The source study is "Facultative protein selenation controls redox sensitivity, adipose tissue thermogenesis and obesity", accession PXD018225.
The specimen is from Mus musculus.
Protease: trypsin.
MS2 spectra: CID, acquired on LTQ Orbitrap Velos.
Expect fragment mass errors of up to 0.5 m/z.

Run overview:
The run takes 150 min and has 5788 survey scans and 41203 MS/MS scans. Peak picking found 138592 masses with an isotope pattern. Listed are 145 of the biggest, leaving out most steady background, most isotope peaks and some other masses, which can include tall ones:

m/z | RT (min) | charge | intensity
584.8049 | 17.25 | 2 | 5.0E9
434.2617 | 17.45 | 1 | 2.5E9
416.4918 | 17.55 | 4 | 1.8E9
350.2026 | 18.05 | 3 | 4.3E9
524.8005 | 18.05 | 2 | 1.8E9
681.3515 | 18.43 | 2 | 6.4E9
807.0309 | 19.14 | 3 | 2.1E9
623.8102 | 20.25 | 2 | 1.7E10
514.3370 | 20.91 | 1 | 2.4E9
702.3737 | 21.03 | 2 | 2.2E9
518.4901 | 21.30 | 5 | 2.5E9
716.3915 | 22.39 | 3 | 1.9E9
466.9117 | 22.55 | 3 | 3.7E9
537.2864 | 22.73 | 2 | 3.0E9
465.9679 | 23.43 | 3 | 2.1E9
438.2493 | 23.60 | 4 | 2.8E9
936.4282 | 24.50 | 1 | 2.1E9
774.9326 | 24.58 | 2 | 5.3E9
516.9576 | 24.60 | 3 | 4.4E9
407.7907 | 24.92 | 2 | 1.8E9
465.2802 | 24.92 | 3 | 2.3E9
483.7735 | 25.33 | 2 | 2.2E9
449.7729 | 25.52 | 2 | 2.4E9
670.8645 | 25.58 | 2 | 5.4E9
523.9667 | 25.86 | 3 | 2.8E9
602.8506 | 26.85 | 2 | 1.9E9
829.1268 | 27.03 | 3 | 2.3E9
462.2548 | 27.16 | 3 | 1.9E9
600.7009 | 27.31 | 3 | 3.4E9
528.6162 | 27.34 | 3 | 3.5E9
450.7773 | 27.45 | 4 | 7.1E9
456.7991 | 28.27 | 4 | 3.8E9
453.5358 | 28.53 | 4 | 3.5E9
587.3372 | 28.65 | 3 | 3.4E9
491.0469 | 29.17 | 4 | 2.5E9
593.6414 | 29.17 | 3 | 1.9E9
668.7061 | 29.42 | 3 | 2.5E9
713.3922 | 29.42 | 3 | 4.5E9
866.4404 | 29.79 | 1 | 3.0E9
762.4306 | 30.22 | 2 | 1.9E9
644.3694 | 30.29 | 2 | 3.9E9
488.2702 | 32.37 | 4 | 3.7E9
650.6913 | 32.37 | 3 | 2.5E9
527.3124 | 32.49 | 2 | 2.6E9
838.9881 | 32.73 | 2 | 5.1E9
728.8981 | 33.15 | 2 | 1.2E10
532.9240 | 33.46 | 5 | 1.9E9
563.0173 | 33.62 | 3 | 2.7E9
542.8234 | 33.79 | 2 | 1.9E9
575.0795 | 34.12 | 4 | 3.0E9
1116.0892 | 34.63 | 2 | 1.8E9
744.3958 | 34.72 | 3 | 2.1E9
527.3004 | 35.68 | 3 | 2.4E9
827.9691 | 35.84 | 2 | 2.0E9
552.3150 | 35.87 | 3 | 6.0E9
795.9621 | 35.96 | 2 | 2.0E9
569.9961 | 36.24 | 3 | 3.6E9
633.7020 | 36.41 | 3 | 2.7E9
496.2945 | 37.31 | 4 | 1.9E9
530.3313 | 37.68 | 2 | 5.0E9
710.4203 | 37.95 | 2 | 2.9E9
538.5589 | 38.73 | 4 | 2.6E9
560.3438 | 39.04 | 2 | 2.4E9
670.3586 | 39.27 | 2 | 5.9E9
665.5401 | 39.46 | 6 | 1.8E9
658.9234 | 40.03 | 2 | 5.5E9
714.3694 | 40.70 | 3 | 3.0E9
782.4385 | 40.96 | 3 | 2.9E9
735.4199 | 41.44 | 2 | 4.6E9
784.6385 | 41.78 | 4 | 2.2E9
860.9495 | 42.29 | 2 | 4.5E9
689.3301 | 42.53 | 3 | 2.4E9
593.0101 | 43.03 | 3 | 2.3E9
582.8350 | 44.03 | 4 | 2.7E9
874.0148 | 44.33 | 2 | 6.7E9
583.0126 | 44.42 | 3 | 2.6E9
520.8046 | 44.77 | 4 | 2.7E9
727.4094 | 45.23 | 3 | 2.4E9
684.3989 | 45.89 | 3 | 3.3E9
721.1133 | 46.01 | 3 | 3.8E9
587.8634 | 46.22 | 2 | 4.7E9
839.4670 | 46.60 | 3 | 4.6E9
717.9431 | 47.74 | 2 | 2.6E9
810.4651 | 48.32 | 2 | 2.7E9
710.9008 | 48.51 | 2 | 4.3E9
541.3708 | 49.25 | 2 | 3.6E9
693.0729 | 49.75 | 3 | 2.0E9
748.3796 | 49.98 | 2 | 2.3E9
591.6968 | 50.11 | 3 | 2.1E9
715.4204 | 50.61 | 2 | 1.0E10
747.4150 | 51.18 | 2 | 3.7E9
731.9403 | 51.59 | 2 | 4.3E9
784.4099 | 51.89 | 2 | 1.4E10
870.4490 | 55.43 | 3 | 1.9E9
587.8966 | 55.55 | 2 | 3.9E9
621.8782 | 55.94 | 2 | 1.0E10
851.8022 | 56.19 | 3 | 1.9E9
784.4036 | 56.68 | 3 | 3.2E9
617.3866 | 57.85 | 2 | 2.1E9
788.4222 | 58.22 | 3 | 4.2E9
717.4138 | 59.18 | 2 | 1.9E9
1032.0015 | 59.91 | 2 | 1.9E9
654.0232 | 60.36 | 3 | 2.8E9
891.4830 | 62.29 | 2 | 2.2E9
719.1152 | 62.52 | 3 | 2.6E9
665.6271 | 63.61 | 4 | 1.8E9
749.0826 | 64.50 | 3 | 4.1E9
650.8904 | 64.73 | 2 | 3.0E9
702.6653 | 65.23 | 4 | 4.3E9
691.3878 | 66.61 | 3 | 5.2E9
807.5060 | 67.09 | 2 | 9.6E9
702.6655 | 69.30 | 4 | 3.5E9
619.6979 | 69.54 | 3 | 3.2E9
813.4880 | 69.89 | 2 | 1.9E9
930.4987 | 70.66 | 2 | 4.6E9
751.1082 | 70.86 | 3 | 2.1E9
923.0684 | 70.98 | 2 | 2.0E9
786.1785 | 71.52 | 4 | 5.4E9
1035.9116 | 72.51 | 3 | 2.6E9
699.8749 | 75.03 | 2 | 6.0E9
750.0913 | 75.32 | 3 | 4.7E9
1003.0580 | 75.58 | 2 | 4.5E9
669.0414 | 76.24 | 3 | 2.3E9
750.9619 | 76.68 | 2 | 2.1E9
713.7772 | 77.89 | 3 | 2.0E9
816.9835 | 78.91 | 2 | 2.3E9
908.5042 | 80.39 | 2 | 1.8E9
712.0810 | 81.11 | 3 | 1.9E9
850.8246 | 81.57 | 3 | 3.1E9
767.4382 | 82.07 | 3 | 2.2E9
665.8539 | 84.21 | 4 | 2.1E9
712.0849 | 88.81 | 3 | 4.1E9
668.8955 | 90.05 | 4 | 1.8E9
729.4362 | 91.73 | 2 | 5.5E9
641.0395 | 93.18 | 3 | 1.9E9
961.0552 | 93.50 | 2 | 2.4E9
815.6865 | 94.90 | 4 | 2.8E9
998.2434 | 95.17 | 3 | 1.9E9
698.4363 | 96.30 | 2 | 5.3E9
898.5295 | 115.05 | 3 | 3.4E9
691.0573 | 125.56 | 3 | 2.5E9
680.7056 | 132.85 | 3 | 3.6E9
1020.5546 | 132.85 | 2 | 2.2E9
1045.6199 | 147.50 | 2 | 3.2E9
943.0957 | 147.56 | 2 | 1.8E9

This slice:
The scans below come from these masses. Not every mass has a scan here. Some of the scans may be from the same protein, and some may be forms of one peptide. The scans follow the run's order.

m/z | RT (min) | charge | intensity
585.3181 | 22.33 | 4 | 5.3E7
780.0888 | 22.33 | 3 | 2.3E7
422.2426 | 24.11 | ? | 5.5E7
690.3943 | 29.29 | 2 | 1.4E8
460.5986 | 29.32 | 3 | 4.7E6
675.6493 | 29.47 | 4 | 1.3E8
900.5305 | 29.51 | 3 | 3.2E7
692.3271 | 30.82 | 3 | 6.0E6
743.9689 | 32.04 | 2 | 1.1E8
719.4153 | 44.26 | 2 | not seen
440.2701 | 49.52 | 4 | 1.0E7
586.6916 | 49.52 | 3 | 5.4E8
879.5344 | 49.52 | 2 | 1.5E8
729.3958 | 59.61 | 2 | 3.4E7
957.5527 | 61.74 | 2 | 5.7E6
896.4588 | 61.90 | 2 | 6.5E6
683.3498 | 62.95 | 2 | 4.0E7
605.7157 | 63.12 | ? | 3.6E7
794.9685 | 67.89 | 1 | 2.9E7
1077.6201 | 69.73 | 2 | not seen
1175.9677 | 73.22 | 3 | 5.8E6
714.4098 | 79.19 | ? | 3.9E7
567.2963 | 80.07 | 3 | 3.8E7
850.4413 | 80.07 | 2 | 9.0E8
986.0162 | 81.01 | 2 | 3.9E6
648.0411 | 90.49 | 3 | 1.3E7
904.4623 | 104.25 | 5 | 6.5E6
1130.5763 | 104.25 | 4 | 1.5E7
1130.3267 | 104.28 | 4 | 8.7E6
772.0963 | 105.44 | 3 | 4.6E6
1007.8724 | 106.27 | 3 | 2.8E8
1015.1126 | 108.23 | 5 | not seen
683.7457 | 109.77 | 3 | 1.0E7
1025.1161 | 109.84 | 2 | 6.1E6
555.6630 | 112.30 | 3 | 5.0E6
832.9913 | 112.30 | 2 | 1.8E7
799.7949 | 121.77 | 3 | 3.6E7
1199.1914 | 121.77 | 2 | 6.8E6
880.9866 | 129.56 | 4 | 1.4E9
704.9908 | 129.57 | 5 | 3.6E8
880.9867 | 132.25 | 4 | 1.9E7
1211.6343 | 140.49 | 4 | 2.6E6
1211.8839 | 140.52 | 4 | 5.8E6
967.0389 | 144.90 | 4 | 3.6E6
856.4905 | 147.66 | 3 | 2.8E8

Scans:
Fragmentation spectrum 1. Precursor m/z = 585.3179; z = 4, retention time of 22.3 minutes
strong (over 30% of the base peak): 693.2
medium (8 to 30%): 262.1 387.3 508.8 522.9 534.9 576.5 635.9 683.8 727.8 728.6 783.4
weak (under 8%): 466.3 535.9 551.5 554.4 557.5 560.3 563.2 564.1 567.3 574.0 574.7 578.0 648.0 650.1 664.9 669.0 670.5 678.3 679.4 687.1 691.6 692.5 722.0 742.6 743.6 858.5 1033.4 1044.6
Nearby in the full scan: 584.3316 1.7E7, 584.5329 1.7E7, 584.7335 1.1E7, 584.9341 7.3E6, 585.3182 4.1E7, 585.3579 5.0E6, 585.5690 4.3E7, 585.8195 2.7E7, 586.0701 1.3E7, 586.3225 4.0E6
Sequence: [TMT6plex]-K[TMT6plex]ADTGIPESFRDTAESR
Certainty: confident
Marked peaks:
* 693.2 = b15+++
* 534.9 = y9++
* 387.3 = b3++
* 522.9 = b6++ or y14+++
* 783.4 = y14++
* 262.1 = y2
* 635.9 = b8++
* 466.3 = b5++
* 563.2 = y5
* 678.3 = y6
* 648.0 = y11++
* 1044.6 = b6

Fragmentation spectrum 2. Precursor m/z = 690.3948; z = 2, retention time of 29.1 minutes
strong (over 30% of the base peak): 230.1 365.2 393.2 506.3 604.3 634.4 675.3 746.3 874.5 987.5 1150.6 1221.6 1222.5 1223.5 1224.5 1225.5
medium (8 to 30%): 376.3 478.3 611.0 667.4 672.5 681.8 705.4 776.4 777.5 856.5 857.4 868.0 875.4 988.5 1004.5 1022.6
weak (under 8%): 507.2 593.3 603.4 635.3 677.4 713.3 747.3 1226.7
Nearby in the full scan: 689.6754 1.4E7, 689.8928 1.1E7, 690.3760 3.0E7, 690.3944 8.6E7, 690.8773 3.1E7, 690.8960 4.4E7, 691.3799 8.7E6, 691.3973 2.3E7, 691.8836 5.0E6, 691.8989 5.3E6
Sequence: [TMT6plex]-YIQAAC[Nethylmaleimide]K[TMT6plex]
Certainty: confident
Marked peaks:
* 987.5 = y6
* 874.5 = y5
* 393.2 = b1
* 746.3 = y4
* 634.4 = b3
* 506.3 = b2
* 675.3 = y3
* 604.3 = y2
* 365.2 = a1
* 776.4 = b5
* 705.4 = b4
* 857.4 = y5-NH3
* 376.3 = y1
* 478.3 = a2
* 988.5 = y6 isotope
* 1004.5 = b6
* 777.5 = b5 isotope
* 875.4 = y5 isotope
* 856.5 = y5-H2O
* 747.3 = y4 isotope
* 507.2 = b2 isotope
* 635.3 = b3 isotope
* 677.4 = a4

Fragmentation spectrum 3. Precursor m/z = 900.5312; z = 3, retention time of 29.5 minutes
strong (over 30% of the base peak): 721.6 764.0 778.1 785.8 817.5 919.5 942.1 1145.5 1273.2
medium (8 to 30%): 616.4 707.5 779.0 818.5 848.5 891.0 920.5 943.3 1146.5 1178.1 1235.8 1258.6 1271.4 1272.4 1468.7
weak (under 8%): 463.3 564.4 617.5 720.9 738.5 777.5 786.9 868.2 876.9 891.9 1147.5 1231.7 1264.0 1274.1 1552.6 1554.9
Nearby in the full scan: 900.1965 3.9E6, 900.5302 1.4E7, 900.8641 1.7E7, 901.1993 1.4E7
Sequence: [TMT6plex]-DK[TMT6plex]DGK[TMT6plex]PLLPEPEETSK[TMT6plex]
Certainty: confident
Marked peaks:
* 778.1 = b8++
* 1145.5 = y8
* 942.1 = y13++
* 721.6 = b7++
* 817.5 = b3
* 919.5 = y6
* 785.8 = y15+++
* 1146.5 = y8 isotope
* 616.4 = b5++
* 891.0 = b10++
* 1468.7 = y11
* 818.5 = b3 isotope
* 1178.1 = y15++
* 1258.6 = y9
* 920.5 = y6 isotope
* 1554.9 = b8
* 1231.7 = b5
* 463.3 = y2

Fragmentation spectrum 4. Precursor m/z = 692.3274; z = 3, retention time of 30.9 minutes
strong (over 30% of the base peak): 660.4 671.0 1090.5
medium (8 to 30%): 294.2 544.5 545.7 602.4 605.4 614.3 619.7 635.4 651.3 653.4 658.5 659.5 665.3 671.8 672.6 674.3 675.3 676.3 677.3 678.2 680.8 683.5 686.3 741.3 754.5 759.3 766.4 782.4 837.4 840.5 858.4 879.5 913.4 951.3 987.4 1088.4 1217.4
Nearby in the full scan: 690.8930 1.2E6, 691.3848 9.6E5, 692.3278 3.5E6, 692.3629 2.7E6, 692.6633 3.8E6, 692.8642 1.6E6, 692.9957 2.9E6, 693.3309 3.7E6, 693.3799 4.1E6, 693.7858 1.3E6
Sequence: [TMT6plex]-ANENTVEHNWTFC[Nethylmaleimide]R
Certainty: confident
Marked peaks:
* 951.3 = y6
* 837.4 = y5
* 619.7 = b9++
* 686.3 = p-H2O+++
* 987.4 = b7
* 1088.4 = y7
* 766.4 = y11++
* 759.3 = b5
* 651.3 = y4
* 754.5 = b11-H2O++
* 1217.4 = y8
* 741.3 = b5-H2O
* 858.4 = b6

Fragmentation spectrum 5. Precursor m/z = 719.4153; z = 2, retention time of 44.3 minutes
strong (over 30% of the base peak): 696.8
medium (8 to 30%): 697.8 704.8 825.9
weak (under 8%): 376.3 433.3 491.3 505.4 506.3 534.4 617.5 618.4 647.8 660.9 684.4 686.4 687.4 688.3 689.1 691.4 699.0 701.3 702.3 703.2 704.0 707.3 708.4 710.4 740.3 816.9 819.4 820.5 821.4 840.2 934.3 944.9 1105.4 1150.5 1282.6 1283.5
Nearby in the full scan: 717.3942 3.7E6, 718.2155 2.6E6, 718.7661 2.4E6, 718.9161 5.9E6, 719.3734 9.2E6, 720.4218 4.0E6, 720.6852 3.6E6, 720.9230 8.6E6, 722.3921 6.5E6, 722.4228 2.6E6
Sequence: [TMT6plex]-GMSISDLAGK[TMT6plex] selected as M+1
Certainty: unlikely
Lower-ranked matches: [TMT6plex]-GFAGSGDLQK[TMT6plex], unlikely
Another sequence also explains some of the peaks.
Marked peaks for the first candidate:
* 687.4 = b5-H2O
* 820.5 = b6
* 376.3 = y1
* 433.3 = y2
* 819.4 = y6
* 618.4 = b4
* 617.5 = y4
* 505.4 = b3
* 688.3 = b5-H2O isotope
* 1150.5 = y9

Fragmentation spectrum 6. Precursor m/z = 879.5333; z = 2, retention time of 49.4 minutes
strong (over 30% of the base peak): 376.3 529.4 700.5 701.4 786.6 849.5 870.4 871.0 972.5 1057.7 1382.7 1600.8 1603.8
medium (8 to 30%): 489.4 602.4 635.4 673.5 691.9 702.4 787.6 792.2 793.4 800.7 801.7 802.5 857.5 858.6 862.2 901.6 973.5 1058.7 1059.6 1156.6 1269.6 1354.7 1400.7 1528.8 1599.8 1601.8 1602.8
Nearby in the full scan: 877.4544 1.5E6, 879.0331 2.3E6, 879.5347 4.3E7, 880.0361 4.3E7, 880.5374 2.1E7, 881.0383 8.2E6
Sequence: [TMT6plex]-ENLDRDIALLK[TMT6plex]
Certainty: confident
Marked peaks:
* 701.4 = b4
* 1057.7 = y7
* 700.5 = y10++
* 786.6 = y5
* 972.5 = b6
* 529.4 = y7++
* 1382.7 = b10
* 376.3 = y1
* 870.4 = p-H2O++
* 1269.6 = b9
* 489.4 = y2
* 673.5 = y4
* 857.5 = b5
* 901.6 = y6
* 1058.7 = y7 isotope
* 602.4 = y3
* 702.4 = b4 isotope
* 1156.6 = b8
* 787.6 = y5 isotope
* 973.5 = b6 isotope
* 635.4 = b9++

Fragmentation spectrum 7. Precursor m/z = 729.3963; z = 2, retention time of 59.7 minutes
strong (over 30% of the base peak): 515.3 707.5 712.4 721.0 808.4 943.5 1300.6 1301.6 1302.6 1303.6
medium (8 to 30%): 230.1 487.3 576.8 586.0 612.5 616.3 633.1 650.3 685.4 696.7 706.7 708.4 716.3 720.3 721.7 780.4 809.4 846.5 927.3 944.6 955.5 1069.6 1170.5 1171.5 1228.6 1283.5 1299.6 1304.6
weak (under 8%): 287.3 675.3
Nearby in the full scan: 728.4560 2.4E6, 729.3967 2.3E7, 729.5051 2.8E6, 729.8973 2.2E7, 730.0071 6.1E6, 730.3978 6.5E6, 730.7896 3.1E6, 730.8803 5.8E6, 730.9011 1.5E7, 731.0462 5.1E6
Sequence: [TMT6plex]-GC[Nethylmaleimide]PPVFNTLR
Certainty: confident
Marked peaks:
* 943.5 = y8
* 515.3 = b2
* 808.4 = b5
* 846.5 = y7
* 487.3 = a2
* 955.5 = b6
* 1069.6 = b7
* 1283.5 = b9
* 720.3 = p-H2O++
* 1171.5 = y9
* 1170.5 = b8
* 944.6 = y8 isotope
* 780.4 = a5
* 809.4 = b5 isotope
* 650.3 = y5
* 287.3 = b1

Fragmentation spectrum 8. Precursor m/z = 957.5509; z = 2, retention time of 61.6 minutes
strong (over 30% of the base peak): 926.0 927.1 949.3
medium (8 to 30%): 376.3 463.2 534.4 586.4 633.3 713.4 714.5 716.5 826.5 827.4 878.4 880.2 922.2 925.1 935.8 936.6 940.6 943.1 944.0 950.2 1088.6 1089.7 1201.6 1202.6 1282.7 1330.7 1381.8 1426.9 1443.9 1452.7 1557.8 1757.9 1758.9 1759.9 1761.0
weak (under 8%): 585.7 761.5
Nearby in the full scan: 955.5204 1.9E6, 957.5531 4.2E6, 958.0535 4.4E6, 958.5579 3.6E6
Sequence: [TMT6plex]-QNLQIC[Nethylmaleimide]VQVASK[TMT6plex]
Certainty: confident
Marked peaks:
* 713.4 = b4
* 1088.6 = y7
* 463.2 = y2
* 826.5 = b5
* 1201.6 = y8
* 534.4 = y3
* 633.3 = y4
* 376.3 = y1
* 761.5 = y5
* 585.7 = b3

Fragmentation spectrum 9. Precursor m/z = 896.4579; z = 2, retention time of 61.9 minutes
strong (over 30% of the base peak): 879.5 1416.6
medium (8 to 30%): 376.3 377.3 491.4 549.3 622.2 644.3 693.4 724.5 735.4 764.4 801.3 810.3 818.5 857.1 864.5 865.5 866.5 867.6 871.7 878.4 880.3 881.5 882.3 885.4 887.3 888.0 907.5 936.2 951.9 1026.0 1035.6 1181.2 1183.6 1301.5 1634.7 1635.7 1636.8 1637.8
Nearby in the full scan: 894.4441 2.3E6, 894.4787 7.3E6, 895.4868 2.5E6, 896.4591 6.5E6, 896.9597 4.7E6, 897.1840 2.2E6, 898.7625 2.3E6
Sequence: [TMT6plex]-GC[Nethylmaleimide]EIQGMLDDK[TMT6plex]
Certainty: confident
Marked peaks:
* 1416.6 = b10
* 1301.5 = b9
* 376.3 = y1
* 887.3 = p-H2O++
* 885.4 = b5
* 491.4 = y2
* 907.5 = y6
* 644.3 = b3
* 1035.6 = y7

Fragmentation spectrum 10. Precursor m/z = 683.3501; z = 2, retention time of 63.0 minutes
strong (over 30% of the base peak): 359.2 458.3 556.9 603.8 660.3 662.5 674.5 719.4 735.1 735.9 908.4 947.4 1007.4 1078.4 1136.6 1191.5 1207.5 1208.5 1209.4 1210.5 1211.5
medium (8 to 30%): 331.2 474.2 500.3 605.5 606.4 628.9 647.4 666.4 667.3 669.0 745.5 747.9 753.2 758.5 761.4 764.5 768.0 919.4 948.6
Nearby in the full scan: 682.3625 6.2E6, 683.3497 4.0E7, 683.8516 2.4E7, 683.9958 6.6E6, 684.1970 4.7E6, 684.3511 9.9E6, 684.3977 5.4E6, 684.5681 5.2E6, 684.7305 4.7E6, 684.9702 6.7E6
Sequence: [TMT6plex]-EVFNC[Nethylmaleimide]MLR
Certainty: confident
Marked peaks:
* 1078.4 = b6
* 1007.4 = y7
* 947.4 = b5
* 1191.5 = b7
* 719.4 = b4
* 908.4 = y6
* 359.2 = b1
* 674.5 = p-H2O++
* 458.3 = b2
* 331.2 = a1
* 647.4 = y4
* 919.4 = a5
* 605.5 = b3
* 761.4 = y5

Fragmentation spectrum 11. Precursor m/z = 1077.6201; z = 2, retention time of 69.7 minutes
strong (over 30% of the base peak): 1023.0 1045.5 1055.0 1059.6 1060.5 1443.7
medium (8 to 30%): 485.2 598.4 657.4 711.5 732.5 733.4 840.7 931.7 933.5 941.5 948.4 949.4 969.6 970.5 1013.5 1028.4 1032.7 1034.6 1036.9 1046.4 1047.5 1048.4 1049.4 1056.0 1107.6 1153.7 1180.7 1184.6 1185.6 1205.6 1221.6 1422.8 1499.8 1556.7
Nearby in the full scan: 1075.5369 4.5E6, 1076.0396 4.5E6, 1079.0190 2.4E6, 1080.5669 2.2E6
Sequence: [TMT6plex]-ALAILEEHVTDENLK[TMT6plex] selected as M+1
Certainty: confident
Marked peaks:
* 657.4 = y9++
* 732.5 = y4
* 1184.6 = y8
* 840.7 = b6
* 969.6 = b7
* 711.5 = b5
* 1185.6 = y8 isotope
* 485.2 = b3
* 1205.6 = b9
* 941.5 = a7
* 733.4 = y4 isotope
* 598.4 = b4

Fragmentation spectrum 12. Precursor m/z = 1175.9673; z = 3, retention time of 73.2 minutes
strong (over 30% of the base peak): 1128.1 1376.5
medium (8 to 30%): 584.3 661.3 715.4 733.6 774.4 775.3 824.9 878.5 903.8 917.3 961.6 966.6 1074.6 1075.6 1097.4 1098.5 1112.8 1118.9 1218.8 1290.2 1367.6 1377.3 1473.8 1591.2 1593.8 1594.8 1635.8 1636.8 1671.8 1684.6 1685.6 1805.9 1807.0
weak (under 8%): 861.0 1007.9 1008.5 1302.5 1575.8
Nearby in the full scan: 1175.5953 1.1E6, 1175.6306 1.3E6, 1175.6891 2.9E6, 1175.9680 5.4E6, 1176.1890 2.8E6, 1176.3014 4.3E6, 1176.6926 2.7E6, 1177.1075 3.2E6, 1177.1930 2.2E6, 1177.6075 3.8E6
Sequence: [TMT6plex]-DGQMLPGEDEPLHALVTANTMENVK[TMT6plex]K[TMT6plex] selected as M+1
Certainty: confident
Marked peaks:
* 1376.5 = y21++
* 774.4 = b5
* 1593.8 = y10
* 1591.2 = y25++
* 966.6 = b16++
* 1112.8 = y16++
* 733.6 = y2
* 824.9 = b13++
* 1807.0 = y12 isotope
* 903.8 = y12++
* 1075.6 = y5
* 661.3 = b4
* 775.3 = b5 isotope
* 715.4 = y2-H2O
* 917.3 = b15++
* 1805.9 = y12
* 1290.2 = b22++ or y19-H2O++
* 1594.8 = y10 isotope

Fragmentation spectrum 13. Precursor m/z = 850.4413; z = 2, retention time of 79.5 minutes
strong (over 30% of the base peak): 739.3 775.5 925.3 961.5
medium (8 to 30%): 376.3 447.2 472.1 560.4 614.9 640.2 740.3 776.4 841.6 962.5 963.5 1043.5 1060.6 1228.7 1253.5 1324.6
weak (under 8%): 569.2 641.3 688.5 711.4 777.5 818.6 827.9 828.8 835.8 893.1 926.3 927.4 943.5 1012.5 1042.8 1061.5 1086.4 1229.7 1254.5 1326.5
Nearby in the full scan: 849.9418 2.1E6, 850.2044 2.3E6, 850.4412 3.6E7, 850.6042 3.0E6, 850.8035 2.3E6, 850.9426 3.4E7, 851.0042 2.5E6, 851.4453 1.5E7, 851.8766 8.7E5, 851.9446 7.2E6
Sequence: C[Nethylmaleimide]NEPAVWSQLAK[TMT6plex]
Certainty: confident
Marked peaks:
* 961.5 = y6
* 739.3 = b6
* 775.5 = y5
* 925.3 = b7
* 640.2 = b5
* 1228.7 = y9
* 1324.6 = b11
* 1253.5 = b10
* 962.5 = y6 isotope
* 376.3 = y1
* 472.1 = b3
* 1060.6 = y7
* 447.2 = y2
* 1043.5 = y7-NH3
* 560.4 = y3
* 614.9 = y9++
* 740.3 = b6 isotope
* 841.6 = p-H2O++
* 776.4 = y5 isotope
* 926.3 = b7 isotope
* 688.5 = y4
* 711.4 = a6
* 641.3 = b5 isotope
* 943.5 = y6-H2O
* 1254.5 = b10 isotope
* 1229.7 = y9 isotope
* 569.2 = b4
* 1012.5 = b8
* 1061.5 = y7 isotope

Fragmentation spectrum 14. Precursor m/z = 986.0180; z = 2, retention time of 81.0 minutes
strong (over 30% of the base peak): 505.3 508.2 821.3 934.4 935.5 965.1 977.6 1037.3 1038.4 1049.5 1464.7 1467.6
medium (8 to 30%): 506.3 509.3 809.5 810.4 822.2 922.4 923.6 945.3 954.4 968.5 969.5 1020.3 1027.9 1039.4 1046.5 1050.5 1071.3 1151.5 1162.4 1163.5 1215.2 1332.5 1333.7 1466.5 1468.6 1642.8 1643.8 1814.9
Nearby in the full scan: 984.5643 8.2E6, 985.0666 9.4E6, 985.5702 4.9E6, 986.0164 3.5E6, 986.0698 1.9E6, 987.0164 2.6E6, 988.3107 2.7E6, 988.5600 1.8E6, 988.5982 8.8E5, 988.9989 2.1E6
Sequence: [TMT6plex]-YDMGILDLGSGDEK[TMT6plex]
Certainty: confident
Marked peaks:
* 934.4 = y7
* 1037.3 = b7
* 935.5 = y7 isotope
* 505.3 = y2
* 508.2 = b2
* 1049.5 = y8
* 821.3 = y6
* 1333.7 = b11-H2O
* 1466.5 = b12
* 1050.5 = y8 isotope
* 922.4 = b6
* 1162.4 = y9
* 809.5 = b5
* 1163.5 = y9 isotope
* 1332.5 = y11
* 506.3 = y2 isotope
* 822.2 = y6 isotope

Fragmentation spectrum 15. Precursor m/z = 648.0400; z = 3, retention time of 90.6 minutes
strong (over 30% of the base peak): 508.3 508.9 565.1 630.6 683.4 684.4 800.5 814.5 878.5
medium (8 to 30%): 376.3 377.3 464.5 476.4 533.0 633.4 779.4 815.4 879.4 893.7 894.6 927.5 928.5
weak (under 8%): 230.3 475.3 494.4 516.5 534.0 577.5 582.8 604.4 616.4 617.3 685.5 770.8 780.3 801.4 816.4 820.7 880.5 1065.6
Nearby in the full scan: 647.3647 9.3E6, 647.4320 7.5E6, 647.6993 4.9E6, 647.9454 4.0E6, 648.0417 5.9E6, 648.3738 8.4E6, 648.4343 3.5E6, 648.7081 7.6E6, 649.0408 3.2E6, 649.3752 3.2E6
Sequence: [TMT6plex]-LMAAYVHLMPALVQR
Certainty: confident
Marked peaks:
* 565.1 = b8++
* 630.6 = b9++
* 508.3 = b7++
* 683.4 = y6
* 814.5 = y7
* 878.5 = b6
* 800.5 = y14++
* 815.4 = y7 isotope
* 879.4 = b6 isotope
* 464.5 = y8++
* 927.5 = y8
* 533.0 = y9++
* 779.4 = b5
* 616.4 = b4
* 780.3 = b5 isotope
* 770.8 = b12++
* 820.7 = b13++

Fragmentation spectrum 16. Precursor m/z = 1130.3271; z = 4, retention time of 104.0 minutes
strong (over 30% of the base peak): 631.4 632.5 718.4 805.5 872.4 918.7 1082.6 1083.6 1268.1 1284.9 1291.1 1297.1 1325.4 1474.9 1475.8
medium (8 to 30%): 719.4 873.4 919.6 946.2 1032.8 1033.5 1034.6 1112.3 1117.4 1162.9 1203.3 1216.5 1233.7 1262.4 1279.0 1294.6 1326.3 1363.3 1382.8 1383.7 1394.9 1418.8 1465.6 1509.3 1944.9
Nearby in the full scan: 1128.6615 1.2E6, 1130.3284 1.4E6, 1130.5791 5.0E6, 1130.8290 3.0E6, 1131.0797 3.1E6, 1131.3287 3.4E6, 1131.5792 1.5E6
Sequence: [TMT6plex]-NEGITQPLPDSPK[TMT6plex]PMGTDQAIDALSSDFTC[Nethylmaleimide]SSPTGK[TMT6plex]
Certainty: probable
Marked peaks:
* 631.4 = y4
* 1082.6 = b8
* 918.7 = b13++
* 1474.9 = b24++
* 872.4 = b6
* 1083.6 = b8 isotope
* 718.4 = y5
* 1325.4 = b21++
* 805.5 = y6
* 632.5 = y4 isotope
* 873.4 = b6 isotope
* 1509.3 = b25-H2O++
* 1216.5 = y30+++
* 1033.5 = y7
* 1944.9 = b32++
* 1294.6 = b10
* 1465.6 = y11-H2O or b24-H2O++
* 1117.4 = y8-NH3
* 719.4 = y5 isotope
* 1032.8 = b15++
* 1034.6 = y7 isotope
* 1382.8 = b22++

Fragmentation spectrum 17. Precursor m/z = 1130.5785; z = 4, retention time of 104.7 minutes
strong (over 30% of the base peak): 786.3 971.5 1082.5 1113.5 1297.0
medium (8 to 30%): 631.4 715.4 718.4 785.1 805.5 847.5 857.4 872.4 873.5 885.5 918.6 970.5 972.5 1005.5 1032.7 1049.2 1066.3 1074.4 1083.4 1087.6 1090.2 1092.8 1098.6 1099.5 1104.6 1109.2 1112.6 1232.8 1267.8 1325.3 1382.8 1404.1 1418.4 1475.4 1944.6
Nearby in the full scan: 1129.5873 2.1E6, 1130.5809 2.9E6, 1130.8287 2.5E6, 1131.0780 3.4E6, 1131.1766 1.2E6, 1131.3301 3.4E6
Sequence: [TMT6plex]-NEGITQPLPDSPK[TMT6plex]PMGTDQAIDALSSDFTC[Nethylmaleimide]SSPTGK[TMT6plex] selected as M+1
Certainty: probable
Marked peaks:
* 1082.5 = b8
* 786.3 = y12++
* 631.4 = y4
* 918.6 = b13++
* 1325.3 = b21++
* 872.4 = b6
* 1418.4 = b23++
* 718.4 = y5
* 805.5 = y6
* 1944.6 = b32++
* 1083.4 = b8 isotope
* 1382.8 = b22++
* 1032.7 = b15++
* 873.5 = b6 isotope

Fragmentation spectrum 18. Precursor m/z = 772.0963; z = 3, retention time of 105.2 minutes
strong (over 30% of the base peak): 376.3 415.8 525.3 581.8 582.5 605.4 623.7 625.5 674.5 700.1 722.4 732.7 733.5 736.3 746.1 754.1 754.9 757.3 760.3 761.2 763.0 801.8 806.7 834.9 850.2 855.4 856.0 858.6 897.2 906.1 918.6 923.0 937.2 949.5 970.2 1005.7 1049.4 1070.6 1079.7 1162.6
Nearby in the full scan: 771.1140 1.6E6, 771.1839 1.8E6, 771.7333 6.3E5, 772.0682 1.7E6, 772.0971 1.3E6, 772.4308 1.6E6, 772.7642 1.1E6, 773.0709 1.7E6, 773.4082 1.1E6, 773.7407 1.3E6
Sequence: [TMT6plex]-IAFIFNNLSQSNMTQK[TMT6plex]
Certainty: confident
Marked peaks:
* 855.4 = b13++
* 581.8 = b8++
* 732.7 = b11++
* 376.3 = y1
* 605.4 = y3
* 906.1 = b14++
* 937.2 = y6
* 850.2 = y5
* 1049.4 = b7
* 1162.6 = b8
* 625.5 = b9++
* 736.3 = y4
* 970.2 = b15++

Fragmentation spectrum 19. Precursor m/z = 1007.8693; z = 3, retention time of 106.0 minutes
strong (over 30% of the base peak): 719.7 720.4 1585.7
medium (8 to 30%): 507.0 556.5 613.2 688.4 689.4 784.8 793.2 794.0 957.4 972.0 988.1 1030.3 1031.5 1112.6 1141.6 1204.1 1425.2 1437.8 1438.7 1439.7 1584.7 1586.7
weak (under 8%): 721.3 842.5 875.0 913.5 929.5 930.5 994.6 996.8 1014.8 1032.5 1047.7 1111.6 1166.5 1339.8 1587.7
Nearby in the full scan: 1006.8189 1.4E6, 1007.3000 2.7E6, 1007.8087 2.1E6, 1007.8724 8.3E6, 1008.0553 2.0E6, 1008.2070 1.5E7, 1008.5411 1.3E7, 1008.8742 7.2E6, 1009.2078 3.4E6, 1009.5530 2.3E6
Sequence: [TMT6plex]-STQAAPQVVLNVPETQVTC[Nethylmaleimide]LENGLR
Certainty: probable
Marked peaks:
* 719.7 = b12++
* 1584.7 = y13
* 688.4 = b5
* 793.2 = y13++
* 556.5 = b9++ or y9-H2O++
* 1437.8 = b12
* 507.0 = b8++ or y8-H2O++
* 689.4 = b5 isotope
* 1030.3 = y8
* 1111.6 = b9
* 913.5 = b7
* 929.5 = y7
* 842.5 = y14++
* 994.6 = b8-H2O

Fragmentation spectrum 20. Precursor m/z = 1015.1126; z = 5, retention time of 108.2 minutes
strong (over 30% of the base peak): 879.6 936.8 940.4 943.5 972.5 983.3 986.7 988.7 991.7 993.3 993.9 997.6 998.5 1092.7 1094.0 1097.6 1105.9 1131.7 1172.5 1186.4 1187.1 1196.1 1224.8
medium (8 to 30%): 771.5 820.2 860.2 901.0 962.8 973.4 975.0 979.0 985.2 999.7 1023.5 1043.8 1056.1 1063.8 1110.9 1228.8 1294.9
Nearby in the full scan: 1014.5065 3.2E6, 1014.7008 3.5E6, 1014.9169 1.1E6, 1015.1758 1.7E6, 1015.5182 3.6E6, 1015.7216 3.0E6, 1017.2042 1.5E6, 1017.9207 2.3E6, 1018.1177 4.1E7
Sequence: not identified

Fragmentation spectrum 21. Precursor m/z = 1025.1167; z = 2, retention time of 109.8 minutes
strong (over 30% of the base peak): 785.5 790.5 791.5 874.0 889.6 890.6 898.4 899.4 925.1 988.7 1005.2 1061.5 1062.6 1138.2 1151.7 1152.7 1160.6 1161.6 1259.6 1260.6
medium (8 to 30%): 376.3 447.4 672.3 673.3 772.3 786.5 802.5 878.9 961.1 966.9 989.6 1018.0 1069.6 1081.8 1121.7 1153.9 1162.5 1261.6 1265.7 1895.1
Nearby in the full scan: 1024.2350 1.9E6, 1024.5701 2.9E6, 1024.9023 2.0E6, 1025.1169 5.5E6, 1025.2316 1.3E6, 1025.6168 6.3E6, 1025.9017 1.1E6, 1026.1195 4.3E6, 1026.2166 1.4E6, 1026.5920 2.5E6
Sequence: [TMT6plex]-GQQELLYVVPFVAK[TMT6plex]
Certainty: confident
Marked peaks:
* 790.5 = y5
* 1259.6 = b9
* 889.6 = y6
* 1160.6 = b8
* 1061.5 = b7
* 898.4 = b6
* 988.7 = y7
* 785.5 = b5
* 1151.7 = y8
* 890.6 = y6 isotope
* 989.6 = y7 isotope
* 672.3 = b4
* 376.3 = y1
* 447.4 = y2
* 673.3 = b4 isotope
* 772.3 = y5-H2O

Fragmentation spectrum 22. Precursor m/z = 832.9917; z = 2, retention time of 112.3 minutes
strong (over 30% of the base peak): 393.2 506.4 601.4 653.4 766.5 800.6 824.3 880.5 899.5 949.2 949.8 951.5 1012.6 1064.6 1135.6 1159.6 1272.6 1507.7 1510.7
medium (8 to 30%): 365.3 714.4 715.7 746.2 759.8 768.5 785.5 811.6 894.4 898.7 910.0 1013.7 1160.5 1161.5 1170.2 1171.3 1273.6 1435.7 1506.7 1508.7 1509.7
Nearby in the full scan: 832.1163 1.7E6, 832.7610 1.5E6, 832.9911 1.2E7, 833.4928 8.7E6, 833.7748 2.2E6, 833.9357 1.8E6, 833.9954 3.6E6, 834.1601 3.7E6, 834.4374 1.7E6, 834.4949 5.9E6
Sequence: [TMT6plex]-YLFLNAIANQLR
Certainty: confident
Marked peaks:
* 1159.6 = y10
* 1272.6 = y11
* 1012.6 = y9
* 653.4 = b3
* 899.5 = y8
* 824.3 = p-H2O++
* 506.4 = b2
* 1064.6 = b7
* 393.2 = b1
* 766.5 = b4
* 951.5 = b6
* 1135.6 = b8
* 880.5 = b5
* 601.4 = y5
* 785.5 = y7
* 1160.5 = y10 isotope
* 714.4 = y6
* 1273.6 = y11 isotope
* 365.3 = a1
* 1013.7 = y9 isotope
* 768.5 = y7-NH3

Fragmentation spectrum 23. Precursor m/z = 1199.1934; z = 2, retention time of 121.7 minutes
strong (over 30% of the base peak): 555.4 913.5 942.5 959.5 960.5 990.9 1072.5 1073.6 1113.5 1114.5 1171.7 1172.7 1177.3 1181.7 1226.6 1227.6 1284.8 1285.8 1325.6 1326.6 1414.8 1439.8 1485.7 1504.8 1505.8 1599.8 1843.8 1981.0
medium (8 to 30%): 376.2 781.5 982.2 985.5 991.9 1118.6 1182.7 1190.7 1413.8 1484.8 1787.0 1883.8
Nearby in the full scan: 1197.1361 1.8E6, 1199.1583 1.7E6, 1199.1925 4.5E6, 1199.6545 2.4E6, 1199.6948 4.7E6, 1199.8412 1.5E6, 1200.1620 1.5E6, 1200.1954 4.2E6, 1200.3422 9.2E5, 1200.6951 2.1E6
Sequence: [TMT6plex]-LPDMLNAEIVLGNVQNAK[TMT6plex]
Certainty: probable
Marked peaks:
* 1072.5 = y8
* 959.5 = y7
* 1171.7 = y9
* 1172.7 = y9 isotope
* 960.5 = y7 isotope
* 1226.6 = b9
* 1073.6 = y8 isotope
* 1227.6 = b9 isotope
* 1325.6 = b10
* 555.4 = b3
* 1326.6 = b10 isotope
* 1113.5 = b8
* 1284.8 = y10
* 1285.8 = y10 isotope
* 942.5 = y7-NH3
* 913.5 = b6
* 1413.8 = y11
* 1484.8 = y12
* 376.2 = y1
* 781.5 = b5-H2O

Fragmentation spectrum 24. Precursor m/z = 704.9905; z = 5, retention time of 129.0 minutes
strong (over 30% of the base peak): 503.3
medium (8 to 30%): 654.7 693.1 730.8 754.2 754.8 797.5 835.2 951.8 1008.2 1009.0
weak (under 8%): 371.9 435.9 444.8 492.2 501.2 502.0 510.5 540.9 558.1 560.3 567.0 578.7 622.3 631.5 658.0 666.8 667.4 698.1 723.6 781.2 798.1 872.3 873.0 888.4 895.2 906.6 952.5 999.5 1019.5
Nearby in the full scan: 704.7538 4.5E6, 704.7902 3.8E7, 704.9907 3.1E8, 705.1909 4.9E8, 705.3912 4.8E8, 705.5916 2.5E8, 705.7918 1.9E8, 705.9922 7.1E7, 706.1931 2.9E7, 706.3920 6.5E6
Sequence: [TMT6plex]-DGSASGTTLLEALDC[Nethylmaleimide]ILPPTRPTDK[TMT6plex]PLR
Certainty: probable
Marked peaks:
* 835.2 = y19+++
* 797.5 = y18+++
* 1008.2 = b17++
* 730.8 = y16+++
* 693.1 = y15+++
* 754.2 = y11++ or y17+++
* 951.8 = b16++
* 654.7 = y14+++
* 371.9 = y4++
* 895.2 = b15++
* 1019.5 = b9
* 560.3 = b4

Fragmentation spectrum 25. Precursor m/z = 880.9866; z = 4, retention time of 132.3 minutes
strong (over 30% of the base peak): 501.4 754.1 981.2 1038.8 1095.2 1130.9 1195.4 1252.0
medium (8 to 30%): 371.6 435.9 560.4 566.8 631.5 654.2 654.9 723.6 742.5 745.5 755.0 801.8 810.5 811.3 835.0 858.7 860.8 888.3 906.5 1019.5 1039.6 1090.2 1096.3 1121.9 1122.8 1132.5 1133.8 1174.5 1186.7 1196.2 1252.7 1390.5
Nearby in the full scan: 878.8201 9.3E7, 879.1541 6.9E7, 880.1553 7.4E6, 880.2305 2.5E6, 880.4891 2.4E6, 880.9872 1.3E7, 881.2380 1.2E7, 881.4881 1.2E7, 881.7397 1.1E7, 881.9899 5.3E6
Same neutral mass as scan 24, at another charge, but 3 min later. Shared peaks include that scan's b4, b9 and y19+++.
Sequence: [TMT6plex]-DGSASGTTLLEALDC[Nethylmaleimide]ILPPTRPTDK[TMT6plex]PLR
Certainty: probable
Marked peaks:
* 1038.8 = y15++
* 754.1 = y11++ or y17+++
* 1130.9 = y17++
* 1195.4 = y18++
* 981.2 = y14++
* 1095.2 = y16++
* 1252.0 = y19++
* 1390.5 = b24++
* 1019.5 = b9
* 742.5 = y4
* 906.5 = b8
* 810.5 = y12++
* 888.3 = b8-H2O
* 631.5 = b11++
* 1132.5 = b10
* 560.4 = b4
* 723.6 = b13++
* 835.0 = y19+++

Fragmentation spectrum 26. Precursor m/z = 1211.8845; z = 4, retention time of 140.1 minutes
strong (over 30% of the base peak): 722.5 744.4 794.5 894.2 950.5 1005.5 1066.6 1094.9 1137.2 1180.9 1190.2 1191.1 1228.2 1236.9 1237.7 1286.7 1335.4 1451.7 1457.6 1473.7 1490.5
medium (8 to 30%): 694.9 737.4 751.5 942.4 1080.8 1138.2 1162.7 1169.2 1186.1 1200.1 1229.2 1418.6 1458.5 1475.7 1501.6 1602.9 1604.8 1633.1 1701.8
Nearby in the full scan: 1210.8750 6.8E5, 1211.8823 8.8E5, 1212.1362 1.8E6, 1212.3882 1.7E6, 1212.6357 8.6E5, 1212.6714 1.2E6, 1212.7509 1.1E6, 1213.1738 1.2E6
Sequence: [TMT6plex]-DLDQDGDK[TMT6plex]QLSLPEFISLPVGTVENQQGQDIDDNWVK[TMT6plex] selected as M+1
Certainty: probable
Marked peaks:
* 1137.2 = b16++
* 1228.2 = b18-H2O++
* 1180.9 = b17++
* 1236.9 = b18++
* 1473.7 = b9
* 894.2 = b12++
* 1005.5 = y6
* 1335.4 = b20++
* 1186.1 = y19++
* 1080.8 = b15++
* 737.4 = b9++
* 942.4 = b13++
* 1418.6 = y10

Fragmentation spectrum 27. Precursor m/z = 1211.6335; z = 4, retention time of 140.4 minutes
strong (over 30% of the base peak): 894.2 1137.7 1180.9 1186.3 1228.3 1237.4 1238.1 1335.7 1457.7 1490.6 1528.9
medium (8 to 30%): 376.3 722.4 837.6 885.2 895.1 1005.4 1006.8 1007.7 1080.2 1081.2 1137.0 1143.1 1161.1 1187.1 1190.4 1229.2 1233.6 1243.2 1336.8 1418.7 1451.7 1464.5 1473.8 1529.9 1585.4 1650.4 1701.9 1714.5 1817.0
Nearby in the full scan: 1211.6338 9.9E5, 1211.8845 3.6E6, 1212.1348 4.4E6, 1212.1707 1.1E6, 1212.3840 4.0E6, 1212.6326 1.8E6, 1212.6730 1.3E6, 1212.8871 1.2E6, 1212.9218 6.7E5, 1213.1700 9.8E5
Sequence: [TMT6plex]-DLDQDGDK[TMT6plex]QLSLPEFISLPVGTVENQQGQDIDDNWVK[TMT6plex]
Certainty: probable
Marked peaks:
* 1237.4 = b18++
* 1137.7 = y18++
* 1228.3 = b18-H2O++
* 894.2 = b12++
* 1180.9 = b17++
* 1186.3 = y19++
* 1233.6 = y8
* 1473.8 = b9
* 837.6 = b11++
* 1005.4 = y6
* 1137.0 = b16++
* 1418.7 = y10
* 1585.4 = b25++
* 376.3 = y1

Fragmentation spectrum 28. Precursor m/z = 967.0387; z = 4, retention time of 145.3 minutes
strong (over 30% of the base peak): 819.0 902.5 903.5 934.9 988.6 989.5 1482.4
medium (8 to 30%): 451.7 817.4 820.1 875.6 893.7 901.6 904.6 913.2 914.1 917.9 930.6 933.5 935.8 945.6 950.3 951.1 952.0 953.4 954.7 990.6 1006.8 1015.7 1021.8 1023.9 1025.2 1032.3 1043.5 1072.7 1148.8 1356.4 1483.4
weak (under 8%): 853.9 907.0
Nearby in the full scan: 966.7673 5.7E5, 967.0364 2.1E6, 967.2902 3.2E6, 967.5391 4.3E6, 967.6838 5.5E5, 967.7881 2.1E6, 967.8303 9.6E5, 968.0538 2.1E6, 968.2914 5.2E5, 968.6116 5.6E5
Sequence: unknown

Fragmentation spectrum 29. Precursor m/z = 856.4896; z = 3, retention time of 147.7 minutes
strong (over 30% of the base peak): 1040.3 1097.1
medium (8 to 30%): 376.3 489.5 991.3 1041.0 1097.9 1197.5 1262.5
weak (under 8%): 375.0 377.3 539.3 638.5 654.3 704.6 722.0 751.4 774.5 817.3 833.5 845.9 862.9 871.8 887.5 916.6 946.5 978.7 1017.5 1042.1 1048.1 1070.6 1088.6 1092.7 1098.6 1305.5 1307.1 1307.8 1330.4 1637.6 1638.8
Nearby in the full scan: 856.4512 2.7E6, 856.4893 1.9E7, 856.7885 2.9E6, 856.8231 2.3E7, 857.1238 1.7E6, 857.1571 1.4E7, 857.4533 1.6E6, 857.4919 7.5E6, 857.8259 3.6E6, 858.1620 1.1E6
Sequence: [TMT6plex]-LPVVIGGLLDVDC[Nethylmaleimide]SEDVIK[TMT6plex]
Certainty: probable
Marked peaks:
* 1097.1 = b18++
* 1040.3 = b17++
* 376.3 = y1
* 489.5 = y2
* 1262.5 = y8
* 638.5 = b4
* 751.4 = b5
* 539.3 = b3
* 377.3 = y1 isotope
* 978.7 = b8

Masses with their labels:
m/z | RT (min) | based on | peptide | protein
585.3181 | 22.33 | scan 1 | [TMT6plex]-K[TMT6plex]ADTGIPESFRDTAESR | Trip11
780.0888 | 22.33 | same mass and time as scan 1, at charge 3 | [TMT6plex]-K[TMT6plex]ADTGIPESFRDTAESR | Trip11
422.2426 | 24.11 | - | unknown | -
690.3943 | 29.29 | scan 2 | [TMT6plex]-YIQAAC[Nethylmaleimide]K[TMT6plex] | Cltc
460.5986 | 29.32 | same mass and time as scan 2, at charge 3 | [TMT6plex]-YIQAAC[Nethylmaleimide]K[TMT6plex] | Cltc
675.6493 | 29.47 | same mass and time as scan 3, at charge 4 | [TMT6plex]-DK[TMT6plex]DGK[TMT6plex]PLLPEPEETSK[TMT6plex] | Cast
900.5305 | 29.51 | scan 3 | [TMT6plex]-DK[TMT6plex]DGK[TMT6plex]PLLPEPEETSK[TMT6plex] | Cast
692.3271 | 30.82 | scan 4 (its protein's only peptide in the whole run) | [TMT6plex]-ANENTVEHNWTFC[Nethylmaleimide]R | Kctd6 (rests on one peptide)
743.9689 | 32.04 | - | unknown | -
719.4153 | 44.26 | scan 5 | [TMT6plex]-GMSISDLAGK[TMT6plex] selected as M+1 (only a guess) | -
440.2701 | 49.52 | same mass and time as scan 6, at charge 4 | [TMT6plex]-ENLDRDIALLK[TMT6plex] | F2 of Bos taurus, a contaminant
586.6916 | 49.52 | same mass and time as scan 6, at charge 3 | [TMT6plex]-ENLDRDIALLK[TMT6plex] | F2 of Bos taurus, a contaminant
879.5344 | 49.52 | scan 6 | [TMT6plex]-ENLDRDIALLK[TMT6plex] | F2 of Bos taurus, a contaminant
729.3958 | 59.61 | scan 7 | [TMT6plex]-GC[Nethylmaleimide]PPVFNTLR | Naa15
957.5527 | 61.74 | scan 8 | [TMT6plex]-QNLQIC[Nethylmaleimide]VQVASK[TMT6plex] | Cltc
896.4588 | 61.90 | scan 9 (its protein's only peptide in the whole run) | [TMT6plex]-GC[Nethylmaleimide]EIQGMLDDK[TMT6plex] | Aqr (rests on one peptide)
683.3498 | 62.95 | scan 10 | [TMT6plex]-EVFNC[Nethylmaleimide]MLR | Cnot1
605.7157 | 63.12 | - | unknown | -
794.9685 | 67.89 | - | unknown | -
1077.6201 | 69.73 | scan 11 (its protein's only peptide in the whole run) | [TMT6plex]-ALAILEEHVTDENLK[TMT6plex] selected as M+1 | Oxld1 (rests on one peptide)
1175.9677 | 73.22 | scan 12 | [TMT6plex]-DGQMLPGEDEPLHALVTANTMENVK[TMT6plex]K[TMT6plex] selected as M+1 | Sf1
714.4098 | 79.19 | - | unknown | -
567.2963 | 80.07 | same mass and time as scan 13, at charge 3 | C[Nethylmaleimide]NEPAVWSQLAK[TMT6plex] | Cltc
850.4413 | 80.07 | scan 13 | C[Nethylmaleimide]NEPAVWSQLAK[TMT6plex] | Cltc
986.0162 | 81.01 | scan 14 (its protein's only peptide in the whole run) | [TMT6plex]-YDMGILDLGSGDEK[TMT6plex] | Sbno1 (rests on one peptide)
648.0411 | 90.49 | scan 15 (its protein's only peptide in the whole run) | [TMT6plex]-LMAAYVHLMPALVQR | Timm10b (rests on one peptide)
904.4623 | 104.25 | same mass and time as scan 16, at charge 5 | [TMT6plex]-NEGITQPLPDSPK[TMT6plex]PMGTDQAIDALSSDFTC[Nethylmaleimide]SSPTGK[TMT6plex] | Cast
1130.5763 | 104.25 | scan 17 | [TMT6plex]-NEGITQPLPDSPK[TMT6plex]PMGTDQAIDALSSDFTC[Nethylmaleimide]SSPTGK[TMT6plex] selected as M+1 | Cast
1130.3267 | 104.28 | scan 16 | [TMT6plex]-NEGITQPLPDSPK[TMT6plex]PMGTDQAIDALSSDFTC[Nethylmaleimide]SSPTGK[TMT6plex] | Cast
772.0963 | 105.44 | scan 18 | [TMT6plex]-IAFIFNNLSQSNMTQK[TMT6plex] | Cnot1
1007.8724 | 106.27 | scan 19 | [TMT6plex]-STQAAPQVVLNVPETQVTC[Nethylmaleimide]LENGLR | Pmpcb
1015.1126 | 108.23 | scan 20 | unknown | -
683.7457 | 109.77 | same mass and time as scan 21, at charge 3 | [TMT6plex]-GQQELLYVVPFVAK[TMT6plex] | Cnot1
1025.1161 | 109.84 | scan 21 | [TMT6plex]-GQQELLYVVPFVAK[TMT6plex] | Cnot1
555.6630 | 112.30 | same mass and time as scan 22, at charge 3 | [TMT6plex]-YLFLNAIANQLR | Cnot1
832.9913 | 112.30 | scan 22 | [TMT6plex]-YLFLNAIANQLR | Cnot1
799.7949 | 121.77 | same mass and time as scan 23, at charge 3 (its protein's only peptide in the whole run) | [TMT6plex]-LPDMLNAEIVLGNVQNAK[TMT6plex] | Snrnp200 (rests on one peptide)
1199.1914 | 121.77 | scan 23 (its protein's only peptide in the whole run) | [TMT6plex]-LPDMLNAEIVLGNVQNAK[TMT6plex] | Snrnp200 (rests on one peptide)
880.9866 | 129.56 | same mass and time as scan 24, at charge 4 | [TMT6plex]-DGSASGTTLLEALDC[Nethylmaleimide]ILPPTRPTDK[TMT6plex]PLR | Eef1a1
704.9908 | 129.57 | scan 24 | [TMT6plex]-DGSASGTTLLEALDC[Nethylmaleimide]ILPPTRPTDK[TMT6plex]PLR | Eef1a1
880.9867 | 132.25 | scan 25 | [TMT6plex]-DGSASGTTLLEALDC[Nethylmaleimide]ILPPTRPTDK[TMT6plex]PLR | Eef1a1
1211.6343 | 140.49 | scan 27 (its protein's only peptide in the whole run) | [TMT6plex]-DLDQDGDK[TMT6plex]QLSLPEFISLPVGTVENQQGQDIDDNWVK[TMT6plex] | Sdf4 (rests on one peptide)
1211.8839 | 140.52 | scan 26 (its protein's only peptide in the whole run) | [TMT6plex]-DLDQDGDK[TMT6plex]QLSLPEFISLPVGTVENQQGQDIDDNWVK[TMT6plex] selected as M+1 | Sdf4 (rests on one peptide)
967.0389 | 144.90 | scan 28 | unknown | -
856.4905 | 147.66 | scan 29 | [TMT6plex]-LPVVIGGLLDVDC[Nethylmaleimide]SEDVIK[TMT6plex] | Cltc

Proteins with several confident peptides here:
- Scans 2, 8, 13 and 29: 4 peptides of Clathrin heavy chain 1 (Cltc, Q68FD5). These scans cover residues 677-688, 731-737, 812-830 and 1102-1113 of its 1675 residues.
- Scans 3, 16 and 17: 2 peptides of Calpastatin (Cast, P51125). These scans cover residues 293-328 and 426-441 of its 788 residues.
- Scans 10, 18, 21 and 22: 4 peptides of CCR4-NOT transcription complex subunit 1 (Cnot1, Q6ZQ08). These scans cover residues 885-892, 1098-1113, 1227-1240 and 2263-2274 of its 2375 residues.